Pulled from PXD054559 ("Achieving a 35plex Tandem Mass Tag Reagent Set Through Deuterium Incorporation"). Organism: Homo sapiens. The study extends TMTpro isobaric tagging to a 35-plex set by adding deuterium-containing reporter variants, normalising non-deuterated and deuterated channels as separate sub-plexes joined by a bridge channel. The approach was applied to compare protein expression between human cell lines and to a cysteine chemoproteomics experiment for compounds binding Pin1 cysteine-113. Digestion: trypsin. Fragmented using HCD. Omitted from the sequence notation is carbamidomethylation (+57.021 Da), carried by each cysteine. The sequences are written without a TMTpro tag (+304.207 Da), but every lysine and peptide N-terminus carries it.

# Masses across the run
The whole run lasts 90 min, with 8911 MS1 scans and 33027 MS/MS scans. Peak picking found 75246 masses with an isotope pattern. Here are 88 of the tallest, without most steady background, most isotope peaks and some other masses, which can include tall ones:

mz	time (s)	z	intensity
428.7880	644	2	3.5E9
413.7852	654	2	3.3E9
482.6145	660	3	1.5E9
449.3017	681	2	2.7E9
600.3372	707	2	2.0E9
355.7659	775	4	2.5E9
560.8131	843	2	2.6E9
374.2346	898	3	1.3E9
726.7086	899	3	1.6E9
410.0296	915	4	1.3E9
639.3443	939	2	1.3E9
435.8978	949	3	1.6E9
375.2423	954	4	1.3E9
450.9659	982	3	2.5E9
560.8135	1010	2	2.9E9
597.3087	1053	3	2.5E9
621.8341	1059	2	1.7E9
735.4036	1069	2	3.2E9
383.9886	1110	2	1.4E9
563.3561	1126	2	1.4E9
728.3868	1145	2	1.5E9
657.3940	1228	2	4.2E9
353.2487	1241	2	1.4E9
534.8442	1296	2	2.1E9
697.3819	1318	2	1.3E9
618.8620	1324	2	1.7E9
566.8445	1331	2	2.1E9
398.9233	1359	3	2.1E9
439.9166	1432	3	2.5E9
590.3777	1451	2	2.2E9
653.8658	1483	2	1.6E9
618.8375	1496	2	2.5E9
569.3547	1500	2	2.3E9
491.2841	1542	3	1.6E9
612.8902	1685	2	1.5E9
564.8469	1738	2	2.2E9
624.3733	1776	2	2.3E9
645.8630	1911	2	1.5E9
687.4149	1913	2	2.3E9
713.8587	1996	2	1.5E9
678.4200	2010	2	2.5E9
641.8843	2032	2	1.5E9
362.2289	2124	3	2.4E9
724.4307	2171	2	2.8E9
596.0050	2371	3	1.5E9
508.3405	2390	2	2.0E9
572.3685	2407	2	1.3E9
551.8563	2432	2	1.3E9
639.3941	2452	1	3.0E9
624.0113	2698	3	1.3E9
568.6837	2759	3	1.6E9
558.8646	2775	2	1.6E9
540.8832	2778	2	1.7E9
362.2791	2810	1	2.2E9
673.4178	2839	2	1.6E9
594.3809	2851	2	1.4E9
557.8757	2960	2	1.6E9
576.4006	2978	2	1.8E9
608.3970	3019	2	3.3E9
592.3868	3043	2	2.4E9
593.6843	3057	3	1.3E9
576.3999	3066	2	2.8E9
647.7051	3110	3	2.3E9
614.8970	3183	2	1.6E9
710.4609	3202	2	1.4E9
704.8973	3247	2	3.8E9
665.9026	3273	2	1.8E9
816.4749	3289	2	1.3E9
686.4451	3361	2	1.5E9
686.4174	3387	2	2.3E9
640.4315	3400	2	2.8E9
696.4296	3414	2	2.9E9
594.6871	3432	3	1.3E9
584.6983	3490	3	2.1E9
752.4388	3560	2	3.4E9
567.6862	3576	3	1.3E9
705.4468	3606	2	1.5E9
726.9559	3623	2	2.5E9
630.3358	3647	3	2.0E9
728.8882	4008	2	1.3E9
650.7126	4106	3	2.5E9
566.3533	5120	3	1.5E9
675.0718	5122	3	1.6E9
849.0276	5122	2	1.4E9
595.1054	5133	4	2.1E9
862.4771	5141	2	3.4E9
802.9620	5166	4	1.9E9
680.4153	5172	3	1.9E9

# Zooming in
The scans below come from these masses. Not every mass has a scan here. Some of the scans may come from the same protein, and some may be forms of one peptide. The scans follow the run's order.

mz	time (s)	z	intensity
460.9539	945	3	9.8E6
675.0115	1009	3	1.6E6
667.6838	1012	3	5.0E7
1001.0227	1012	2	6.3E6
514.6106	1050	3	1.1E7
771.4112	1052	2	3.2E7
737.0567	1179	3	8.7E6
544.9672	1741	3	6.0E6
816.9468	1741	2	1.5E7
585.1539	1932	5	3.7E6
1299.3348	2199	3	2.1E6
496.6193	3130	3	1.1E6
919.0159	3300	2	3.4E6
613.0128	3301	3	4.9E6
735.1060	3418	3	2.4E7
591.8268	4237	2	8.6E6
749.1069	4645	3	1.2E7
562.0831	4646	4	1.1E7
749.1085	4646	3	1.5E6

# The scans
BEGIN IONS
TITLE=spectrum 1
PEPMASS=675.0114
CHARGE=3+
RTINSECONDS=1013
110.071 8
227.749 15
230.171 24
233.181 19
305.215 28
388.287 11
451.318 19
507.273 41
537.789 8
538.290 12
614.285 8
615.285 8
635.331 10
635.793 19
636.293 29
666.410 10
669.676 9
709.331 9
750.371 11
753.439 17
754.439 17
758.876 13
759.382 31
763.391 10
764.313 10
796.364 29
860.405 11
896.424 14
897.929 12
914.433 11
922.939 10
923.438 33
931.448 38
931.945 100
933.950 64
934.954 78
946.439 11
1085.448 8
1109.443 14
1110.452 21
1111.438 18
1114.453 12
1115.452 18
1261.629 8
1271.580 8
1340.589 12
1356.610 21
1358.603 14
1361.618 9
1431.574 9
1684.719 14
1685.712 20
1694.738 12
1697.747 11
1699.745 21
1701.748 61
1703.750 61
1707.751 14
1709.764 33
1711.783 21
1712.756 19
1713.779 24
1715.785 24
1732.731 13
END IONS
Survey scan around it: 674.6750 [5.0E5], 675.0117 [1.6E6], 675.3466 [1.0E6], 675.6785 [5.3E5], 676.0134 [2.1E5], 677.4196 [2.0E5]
Fragment assignments:
451.318: y1 +K
666.410: y3 +SQ
753.439: y4 +S
537.789: y7^2 +ALD(+21.98)
758.876: y11^2
507.273: b2 +SD
635.331: b3 +Q
763.391: b4 +Q
750.371: y11-NH3^2
931.448: b6-H2O
1340.589: b10-NH3
305.215: whole tag
ID: SDQQGEALDSSQK + a sodium ion in place of a proton (+21.982 Da) (site open), probability 40%
From: Leucine-rich repeat flightless-interacting protein 1 (LRRFIP1, Q32MZ4), if the peptide is right

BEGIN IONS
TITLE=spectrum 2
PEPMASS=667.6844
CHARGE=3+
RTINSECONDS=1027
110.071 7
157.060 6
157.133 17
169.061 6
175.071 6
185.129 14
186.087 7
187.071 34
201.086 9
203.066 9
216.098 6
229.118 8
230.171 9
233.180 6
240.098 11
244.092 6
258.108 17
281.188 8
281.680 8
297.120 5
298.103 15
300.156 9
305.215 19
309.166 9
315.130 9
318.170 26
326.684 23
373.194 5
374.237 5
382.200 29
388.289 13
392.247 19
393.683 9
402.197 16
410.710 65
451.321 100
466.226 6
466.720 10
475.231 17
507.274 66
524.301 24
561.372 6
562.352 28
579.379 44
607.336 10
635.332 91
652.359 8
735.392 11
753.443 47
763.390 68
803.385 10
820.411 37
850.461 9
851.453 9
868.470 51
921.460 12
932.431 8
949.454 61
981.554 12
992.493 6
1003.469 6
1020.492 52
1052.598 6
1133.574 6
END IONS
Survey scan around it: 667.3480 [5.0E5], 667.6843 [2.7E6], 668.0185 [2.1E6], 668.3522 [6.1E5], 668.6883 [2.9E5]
Fragment assignments:
451.321: y1 +K
579.379: y2 +Q
753.443: y4 +SS
868.470: y5 +D
981.554: y6 +L
1052.598: y7 +A
392.247: b1 +S
507.274: b2 +D
635.332: b3 +Q
763.390: b4 +Q
820.411: b5 +G
949.454: b6 +E
1020.492: b7 +A
1133.574: b8 +L
561.372: y2-H2O
562.352: y2-NH3
281.680: y2-NH3^2
850.461: y5-H2O
803.385: b5-NH3
932.431: b6-NH3
1003.469: b7-NH3
607.336: a3
735.392: a4
921.460: a6
992.493: a7
157.060: internal SS-H2O
157.133: internal AL-CO
169.061: internal GE-H2O
175.071: internal SS
185.129: internal AL
186.087: internal QG
187.071: internal GE
201.086: internal EA
203.066: internal DS
216.098: internal SQ
229.118: internal LD
240.098: internal GEA-H2O
244.092: internal DQ
258.108: internal GEA
297.120: internal QGE-H2O
300.156: internal ALD
315.130: internal QGE
305.215: whole tag
ID: SDQQGEALDSSQK, probability 99%
From: Leucine-rich repeat flightless-interacting protein 1 (LRRFIP1, Q32MZ4)

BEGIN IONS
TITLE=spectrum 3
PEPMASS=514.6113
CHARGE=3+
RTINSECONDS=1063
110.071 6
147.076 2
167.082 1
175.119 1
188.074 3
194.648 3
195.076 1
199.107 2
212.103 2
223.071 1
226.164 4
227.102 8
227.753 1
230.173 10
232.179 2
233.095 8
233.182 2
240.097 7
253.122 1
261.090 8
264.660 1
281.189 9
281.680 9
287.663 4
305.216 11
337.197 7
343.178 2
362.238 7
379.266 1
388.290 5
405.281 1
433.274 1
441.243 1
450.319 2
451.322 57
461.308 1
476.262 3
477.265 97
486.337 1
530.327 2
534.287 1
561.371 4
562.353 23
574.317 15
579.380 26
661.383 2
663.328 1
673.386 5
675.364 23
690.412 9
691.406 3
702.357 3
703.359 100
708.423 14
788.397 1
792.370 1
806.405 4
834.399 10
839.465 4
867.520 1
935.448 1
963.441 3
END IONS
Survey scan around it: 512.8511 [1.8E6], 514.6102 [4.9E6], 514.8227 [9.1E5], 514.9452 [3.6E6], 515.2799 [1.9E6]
Fragment assignments:
451.322: y1 +K
226.164: y1^2
579.380: y2 +Q
708.423: y3 +E
839.465: y4 +M
362.238: b1 +G
477.265: b2 +D
574.317: b3 +P
703.359: b4 +E
834.399: b5 +M
963.441: b6 +E
561.371: y2-H2O
562.353: y2-NH3
281.680: y2-NH3^2
690.412: y3-H2O
675.364: a4
806.405: a5
935.448: a6
199.107: internal PE-CO
227.102: internal PE
233.095: internal EM-CO
261.090: internal EM
305.216: whole tag
ID: GDPEMEQK, probability 99%
From: Phosphoribosylformylglycinamidine synthase (PFAS, O15067)

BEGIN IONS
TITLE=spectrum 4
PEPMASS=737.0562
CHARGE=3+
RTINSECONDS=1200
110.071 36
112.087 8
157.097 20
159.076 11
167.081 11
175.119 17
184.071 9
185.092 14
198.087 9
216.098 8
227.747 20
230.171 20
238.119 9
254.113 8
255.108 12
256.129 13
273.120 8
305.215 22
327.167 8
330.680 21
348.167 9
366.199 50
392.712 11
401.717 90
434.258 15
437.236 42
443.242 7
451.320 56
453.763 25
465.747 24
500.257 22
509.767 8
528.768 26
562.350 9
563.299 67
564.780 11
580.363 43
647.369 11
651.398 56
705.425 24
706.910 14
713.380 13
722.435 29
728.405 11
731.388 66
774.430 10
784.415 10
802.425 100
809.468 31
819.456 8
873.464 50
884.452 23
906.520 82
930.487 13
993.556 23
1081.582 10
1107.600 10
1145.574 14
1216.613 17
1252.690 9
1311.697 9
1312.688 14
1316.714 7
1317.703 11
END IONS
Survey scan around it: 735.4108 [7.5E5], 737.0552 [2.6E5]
Fragment assignments:
451.320: y1 +K
580.363: y2 +E
651.398: y3 +A
722.435: y4 +A
809.468: y5 +S
906.520: y6 +P
453.763: y6^2
993.556: y7 +S
434.258: b1 +E
563.299: b2 +E
731.388: b4 +PA
802.425: b5 +A
873.464: b6 +A
930.487: b7 +G
1145.574: b10 +SGA
1216.613: b11 +A
562.350: y2-H2O
713.380: b4-H2O
784.415: b5-H2O
774.430: a5
157.097: internal SP-CO
159.076: internal AS
167.081: internal SP-H2O
185.092: internal SP
198.087: internal AGS-H2O
216.098: internal AGS
238.119: internal ASP-H2O
256.129: internal ASP
273.120: internal AGSG
327.167: internal AASP
305.215: whole tag
ID: EEPAAAGSGAASPSAAEK, probability 99%
From: Myristoylated alanine-rich C-kinase substrate (MARCKS, P29966)

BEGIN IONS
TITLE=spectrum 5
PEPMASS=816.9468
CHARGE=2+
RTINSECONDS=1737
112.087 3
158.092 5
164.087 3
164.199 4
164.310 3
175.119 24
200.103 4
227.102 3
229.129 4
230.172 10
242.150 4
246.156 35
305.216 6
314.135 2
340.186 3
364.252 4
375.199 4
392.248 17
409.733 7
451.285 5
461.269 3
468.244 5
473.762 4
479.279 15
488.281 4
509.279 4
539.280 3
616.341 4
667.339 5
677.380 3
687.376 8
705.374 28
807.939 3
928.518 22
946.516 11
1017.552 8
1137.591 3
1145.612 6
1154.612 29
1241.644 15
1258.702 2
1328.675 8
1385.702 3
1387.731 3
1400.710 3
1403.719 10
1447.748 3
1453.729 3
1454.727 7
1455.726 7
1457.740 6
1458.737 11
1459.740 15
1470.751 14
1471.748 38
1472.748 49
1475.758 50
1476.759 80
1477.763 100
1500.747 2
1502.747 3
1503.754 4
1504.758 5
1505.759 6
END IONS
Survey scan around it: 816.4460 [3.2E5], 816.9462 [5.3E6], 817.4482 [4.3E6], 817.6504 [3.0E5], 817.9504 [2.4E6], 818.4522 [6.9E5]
Fragment assignments:
175.119: y1 +R
246.156: y2 +A
375.199: y3 +E
488.281: y4 +I
616.341: y5 +Q
687.376: y6 +A
928.518: y8 +LQ
1154.612: y10 +PE
1241.644: y11 +S
392.248: b1 +S
479.279: b2 +S
705.374: b4 +PE
946.516: b6 +LQ
1017.552: b7 +A
1145.612: b8 +Q
1258.702: b9 +I
1387.731: b10 +E
158.092: y1-NH3
229.129: y2-NH3
1137.591: y10-NH3
461.269: b2-H2O
364.252: a1
451.285: a2
677.380: a4
807.939: p-H2O^2
314.135: internal SPE
340.186: internal PEL
468.244: internal PELQ
539.280: internal PELQA
667.339: internal PELQAQ
112.087: imm(R-NH3)
305.216: whole tag
ID: SSPELQAQIEAR, probability 99%
From: Phosphoribosylformylglycinamidine synthase (PFAS, O15067)

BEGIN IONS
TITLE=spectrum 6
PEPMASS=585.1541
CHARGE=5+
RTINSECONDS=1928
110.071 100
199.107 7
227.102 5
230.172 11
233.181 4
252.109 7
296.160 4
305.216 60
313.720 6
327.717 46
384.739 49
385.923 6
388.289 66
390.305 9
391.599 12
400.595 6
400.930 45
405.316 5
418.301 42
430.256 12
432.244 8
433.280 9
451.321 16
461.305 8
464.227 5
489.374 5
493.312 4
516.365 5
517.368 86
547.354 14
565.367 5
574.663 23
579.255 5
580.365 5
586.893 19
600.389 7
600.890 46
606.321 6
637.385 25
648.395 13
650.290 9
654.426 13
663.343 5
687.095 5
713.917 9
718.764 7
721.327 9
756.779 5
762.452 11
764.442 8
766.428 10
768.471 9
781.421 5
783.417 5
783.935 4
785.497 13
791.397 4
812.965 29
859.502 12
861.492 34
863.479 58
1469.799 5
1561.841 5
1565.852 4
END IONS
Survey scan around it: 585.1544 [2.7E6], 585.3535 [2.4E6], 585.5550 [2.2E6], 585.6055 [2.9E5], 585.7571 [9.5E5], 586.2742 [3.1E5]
Fragment assignments:
451.321: y1 +K
580.365: y2 +E
637.385: y3 +G
766.428: y4 +E
863.479: y5 +P
432.244: y5^2
648.395: y6^2 +K
713.917: y7^2 +M
764.442: y8^2 +T
812.965: y9^2 +P
861.492: y10^2 +P
574.663: y10^3
718.764: y11^3 +K
756.779: y12^3 +N
418.301: b1 +L
517.368: b2 +V
654.426: b3 +H
327.717: b3^2
768.471: b4 +N
384.739: b4^2
600.890: b5^2 +K
400.930: b5^3
433.280: b6^3 +P
687.095: b10^3
390.305: a1
489.374: a2
199.107: internal PT
227.102: internal PE
252.109: internal HN
296.160: internal PPT
547.354: internal NK
762.452: internal PTMK
859.502: internal PPTMK
110.071: imm(H)
305.216: whole tag
ID: LVHNKPPTMKPEGEK, probability 99%
From: Cysteine-rich protein 2-binding protein (KAT14, Q9H8E8)

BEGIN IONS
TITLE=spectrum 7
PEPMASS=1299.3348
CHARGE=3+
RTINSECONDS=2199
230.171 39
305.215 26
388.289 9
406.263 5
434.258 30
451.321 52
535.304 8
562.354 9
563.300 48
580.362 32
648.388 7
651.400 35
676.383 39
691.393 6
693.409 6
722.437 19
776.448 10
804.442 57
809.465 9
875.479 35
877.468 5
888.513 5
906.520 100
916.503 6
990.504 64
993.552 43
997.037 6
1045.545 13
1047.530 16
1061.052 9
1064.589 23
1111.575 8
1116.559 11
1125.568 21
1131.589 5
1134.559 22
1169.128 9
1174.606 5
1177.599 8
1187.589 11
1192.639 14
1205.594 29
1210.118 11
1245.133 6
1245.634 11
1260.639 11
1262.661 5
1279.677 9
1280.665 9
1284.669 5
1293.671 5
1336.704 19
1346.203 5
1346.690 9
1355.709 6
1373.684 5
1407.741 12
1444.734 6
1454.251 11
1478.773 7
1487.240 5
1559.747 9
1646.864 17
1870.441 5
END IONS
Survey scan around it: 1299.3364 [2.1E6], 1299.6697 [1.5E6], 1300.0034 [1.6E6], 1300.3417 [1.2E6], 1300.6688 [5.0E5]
Compared with scan 4, this peptide measures about 1686.84 Da heavier. Recurring here: scan 4's b2, y1, y2, y3, y4, y5, y6 and y7.
Fragment assignments:
451.321: y1 +K
580.362: y2 +E
651.400: y3 +A
722.437: y4 +A
809.465: y5 +S
906.520: y6 +P
993.552: y7 +S
1064.589: y8 +A
1192.639: y10 +GA
1279.677: y11 +S
1336.704: y12 +G
1407.741: y13 +A
1478.773: y14 +A
1646.864: y16 +PA
1169.128: y19^2 +KEE
1346.203: y23^2
434.258: b1 +E
563.300: b2 +E
676.383: b3 +L
804.442: b4 +Q
875.479: b5 +A
990.504: b6 +N(+0.98)
1047.530: b7 +G
1134.559: b8 +S
1205.594: b9 +A
1373.684: b11 +PA
1444.734: b12 +A
1559.747: b13 +D
1061.052: b15^2 +KE
1125.568: b16^2 +E
1245.133: b19^2 +PAA
1280.665: b20^2 +A
562.354: y2-H2O
888.513: y6-H2O
1262.661: y11-NH3
1116.559: b8-H2O
1187.589: b9-H2O
1487.240: b26-NH3^2
406.263: a1
535.304: a2
648.388: a3
776.448: a4
1177.599: a9
1293.671: p-NH3^3
691.393: internal KEE
916.503: internal PAADKE
305.215: whole tag
1245.634: b19^2 iso1
ID: EELQAN(+0.98)GSAPAADKEEPAAAGSGAASPSAAEK, probability 99%
From: Myristoylated alanine-rich C-kinase substrate (MARCKS, P29966)

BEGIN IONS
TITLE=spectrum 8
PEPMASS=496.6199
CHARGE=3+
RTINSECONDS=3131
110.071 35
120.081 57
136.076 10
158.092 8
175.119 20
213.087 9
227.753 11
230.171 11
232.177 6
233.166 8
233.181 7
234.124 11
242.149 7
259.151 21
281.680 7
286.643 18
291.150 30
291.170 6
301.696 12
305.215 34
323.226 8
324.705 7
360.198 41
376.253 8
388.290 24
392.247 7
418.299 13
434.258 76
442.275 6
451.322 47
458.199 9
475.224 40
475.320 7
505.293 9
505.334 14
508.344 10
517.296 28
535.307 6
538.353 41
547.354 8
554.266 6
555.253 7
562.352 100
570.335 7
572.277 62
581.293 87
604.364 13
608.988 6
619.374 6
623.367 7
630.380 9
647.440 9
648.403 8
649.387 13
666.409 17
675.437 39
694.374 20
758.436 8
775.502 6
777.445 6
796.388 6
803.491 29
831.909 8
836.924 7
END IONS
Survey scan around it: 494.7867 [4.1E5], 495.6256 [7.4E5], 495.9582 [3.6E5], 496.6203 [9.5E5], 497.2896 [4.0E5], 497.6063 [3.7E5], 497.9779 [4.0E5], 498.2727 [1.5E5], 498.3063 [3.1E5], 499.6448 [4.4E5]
Fragment assignments:
175.119: y1 +R
360.198: y3 +GQ
475.224: y4 +D
572.277: y5 +P
286.643: y5^2
392.247: b1 +S
505.334: b2 +L
562.352: b3 +G
675.437: b4 +L
803.491: b5 +Q
158.092: y1-NH3
458.199: y4-NH3
554.266: y5-H2O
555.253: y5-NH3
796.388: y7-NH3
647.440: a4
775.502: a5
305.215: whole tag
ID: SLGLQLPDGQR, probability 99%
From: Phosphoribosylformylglycinamidine synthase (PFAS, O15067)

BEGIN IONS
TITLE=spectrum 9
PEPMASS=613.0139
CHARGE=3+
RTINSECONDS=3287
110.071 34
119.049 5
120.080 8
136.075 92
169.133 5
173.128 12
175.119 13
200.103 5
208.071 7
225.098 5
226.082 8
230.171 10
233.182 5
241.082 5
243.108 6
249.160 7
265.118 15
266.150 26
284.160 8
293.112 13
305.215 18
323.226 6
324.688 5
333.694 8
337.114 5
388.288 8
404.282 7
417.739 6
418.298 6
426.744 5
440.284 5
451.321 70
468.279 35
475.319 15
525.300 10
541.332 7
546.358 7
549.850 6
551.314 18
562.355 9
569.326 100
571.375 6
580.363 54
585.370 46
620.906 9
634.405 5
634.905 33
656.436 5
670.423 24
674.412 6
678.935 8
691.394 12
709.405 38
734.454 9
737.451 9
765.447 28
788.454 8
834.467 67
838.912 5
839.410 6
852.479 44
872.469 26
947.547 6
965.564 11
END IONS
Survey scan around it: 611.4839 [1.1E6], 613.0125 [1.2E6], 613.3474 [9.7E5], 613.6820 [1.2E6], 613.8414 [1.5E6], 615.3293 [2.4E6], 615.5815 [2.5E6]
Fragment assignments:
451.321: y1 +K
580.363: y2 +E
709.405: y3 +E
872.469: y4 +Y
468.279: b1 +Y
569.326: b2 +T
765.447: b4 +PV
852.479: b5 +S
965.564: b6 +I
562.355: y2-H2O
691.394: y3-H2O
551.314: b2-H2O
834.467: b5-H2O
947.547: b6-H2O
440.284: a1
541.332: a2
737.451: a4
265.118: internal YE-CO
266.150: internal PVS-H2O
284.160: internal PVS
293.112: internal YE
136.075: imm(Y)
305.215: whole tag
ID: YTPVSIYEEK, probability 99%
From: Cysteine-rich protein 2-binding protein (KAT14, Q9H8E8)

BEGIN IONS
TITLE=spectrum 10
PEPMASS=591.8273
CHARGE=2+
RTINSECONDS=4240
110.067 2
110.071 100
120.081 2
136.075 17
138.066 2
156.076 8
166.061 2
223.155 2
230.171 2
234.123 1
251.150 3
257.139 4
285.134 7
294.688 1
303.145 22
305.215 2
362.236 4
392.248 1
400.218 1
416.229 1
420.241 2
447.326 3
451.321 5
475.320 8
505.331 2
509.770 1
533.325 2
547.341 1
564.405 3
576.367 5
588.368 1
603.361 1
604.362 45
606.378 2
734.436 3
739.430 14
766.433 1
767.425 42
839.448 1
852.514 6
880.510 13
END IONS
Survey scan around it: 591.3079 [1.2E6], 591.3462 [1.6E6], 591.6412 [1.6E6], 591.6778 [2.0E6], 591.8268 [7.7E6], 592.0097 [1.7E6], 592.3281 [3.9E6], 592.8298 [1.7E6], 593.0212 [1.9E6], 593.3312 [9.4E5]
Fragment assignments:
303.145: y2 +HF
416.229: y3 +L
362.236: b1 +G
475.320: b2 +L
604.362: b3 +E
767.425: b4 +Y
880.510: b5 +L
285.134: y2-H2O
447.326: a2
576.367: a3
739.430: a4
852.514: a5
223.155: internal LH-CO
251.150: internal LH
110.071: imm(H)
120.081: imm(F)
136.075: imm(Y)
305.215: whole tag
ID: GLEYLHF, probability 90%
From: Serine/threonine-protein kinase 3 (STK3, Q13188) (or a close relative)

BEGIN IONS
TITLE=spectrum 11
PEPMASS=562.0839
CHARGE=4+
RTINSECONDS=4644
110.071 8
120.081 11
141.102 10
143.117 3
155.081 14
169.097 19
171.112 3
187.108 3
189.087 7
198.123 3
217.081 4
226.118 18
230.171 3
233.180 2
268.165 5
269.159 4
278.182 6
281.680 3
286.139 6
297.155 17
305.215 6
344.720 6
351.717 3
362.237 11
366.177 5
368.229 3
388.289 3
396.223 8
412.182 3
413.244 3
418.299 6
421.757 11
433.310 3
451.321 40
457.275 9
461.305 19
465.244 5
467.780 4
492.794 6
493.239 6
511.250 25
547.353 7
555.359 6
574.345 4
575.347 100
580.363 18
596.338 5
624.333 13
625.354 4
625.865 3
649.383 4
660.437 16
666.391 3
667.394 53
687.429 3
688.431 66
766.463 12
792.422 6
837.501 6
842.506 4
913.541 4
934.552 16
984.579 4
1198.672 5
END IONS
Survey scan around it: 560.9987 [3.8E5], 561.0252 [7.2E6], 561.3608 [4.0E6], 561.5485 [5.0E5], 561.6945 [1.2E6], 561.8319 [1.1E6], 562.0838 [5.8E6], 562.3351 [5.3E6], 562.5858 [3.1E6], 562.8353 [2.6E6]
Fragment assignments:
451.321: y1 +K
580.363: y2 +E
667.394: y3 +S
766.463: y4 +V
837.501: y5 +A
934.552: y6 +P
467.780: y6^2
362.237: b1 +G
461.305: b2 +V
575.347: b3 +N
688.431: b4 +L
842.506: b6 +PG
913.541: b7 +A
984.579: b8 +A
1198.672: b10 +VD
281.680: y2-H2O^2
649.383: y3-H2O
433.310: a2
547.353: a3
660.437: a4
141.102: internal PA-CO
143.117: internal AV-CO
155.081: internal PG
169.097: internal PA
171.112: internal AV
187.108: internal VS
189.087: internal SE-CO
217.081: internal SE
226.118: internal PGA
268.165: internal LPG
286.139: internal AVD
297.155: internal PGAA
396.223: internal PGAAV
511.250: internal PGAAVD
305.215: whole tag
ID: GVNLPGAAVDLPAVSEK, probability 99%
From: Pyruvate kinase PKM (PKM, P14618)

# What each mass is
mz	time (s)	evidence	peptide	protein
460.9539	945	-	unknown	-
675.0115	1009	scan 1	SDQQGEALDSSQK with a sodium ion in place of a proton (+21.982 Da) (unlocalised) (only a guess)	LRRFIP1, if the peptide is right
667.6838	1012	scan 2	SDQQGEALDSSQK	LRRFIP1
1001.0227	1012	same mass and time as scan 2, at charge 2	SDQQGEALDSSQK	LRRFIP1
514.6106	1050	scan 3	GDPEMEQK	PFAS
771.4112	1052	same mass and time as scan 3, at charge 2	GDPEMEQK	PFAS
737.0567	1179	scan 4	EEPAAAGSGAASPSAAEK	MARCKS
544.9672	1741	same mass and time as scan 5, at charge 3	SSPELQAQIEAR	PFAS
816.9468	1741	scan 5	SSPELQAQIEAR	PFAS
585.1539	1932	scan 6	LVHNKPPTMKPEGEK	KAT14
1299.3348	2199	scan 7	EELQAN(+0.98)GSAPAADKEEPAAAGSGAASPSAAEK	MARCKS
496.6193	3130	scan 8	SLGLQLPDGQR	PFAS
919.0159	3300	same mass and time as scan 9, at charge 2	YTPVSIYEEK	KAT14
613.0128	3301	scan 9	YTPVSIYEEK	KAT14
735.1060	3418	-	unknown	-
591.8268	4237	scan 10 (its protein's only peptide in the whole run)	GLEYLHF	STK3 (or a close relative) (rests on one peptide)
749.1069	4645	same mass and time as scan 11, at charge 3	GVNLPGAAVDLPAVSEK	PKM
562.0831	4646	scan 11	GVNLPGAAVDLPAVSEK	PKM
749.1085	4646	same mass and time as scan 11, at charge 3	GVNLPGAAVDLPAVSEK	PKM

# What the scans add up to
- Scans 3, 5 and 8: 3 peptides of Phosphoribosylformylglycinamidine synthase (PFAS, O15067). These scans cover residues 407-417, 487-494 and 1241-1252 of its 1338 residues.
- Scans 4 and 7: 2 peptides of Myristoylated alanine-rich C-kinase substrate (MARCKS, P29966). These scans cover residues 56-87 of its 332 residues.
- Scans 6 and 9: 2 peptides of Cysteine-rich protein 2-binding protein (KAT14, Q9H8E8). These scans cover residues 204-218 and 460-469 of its 782 residues.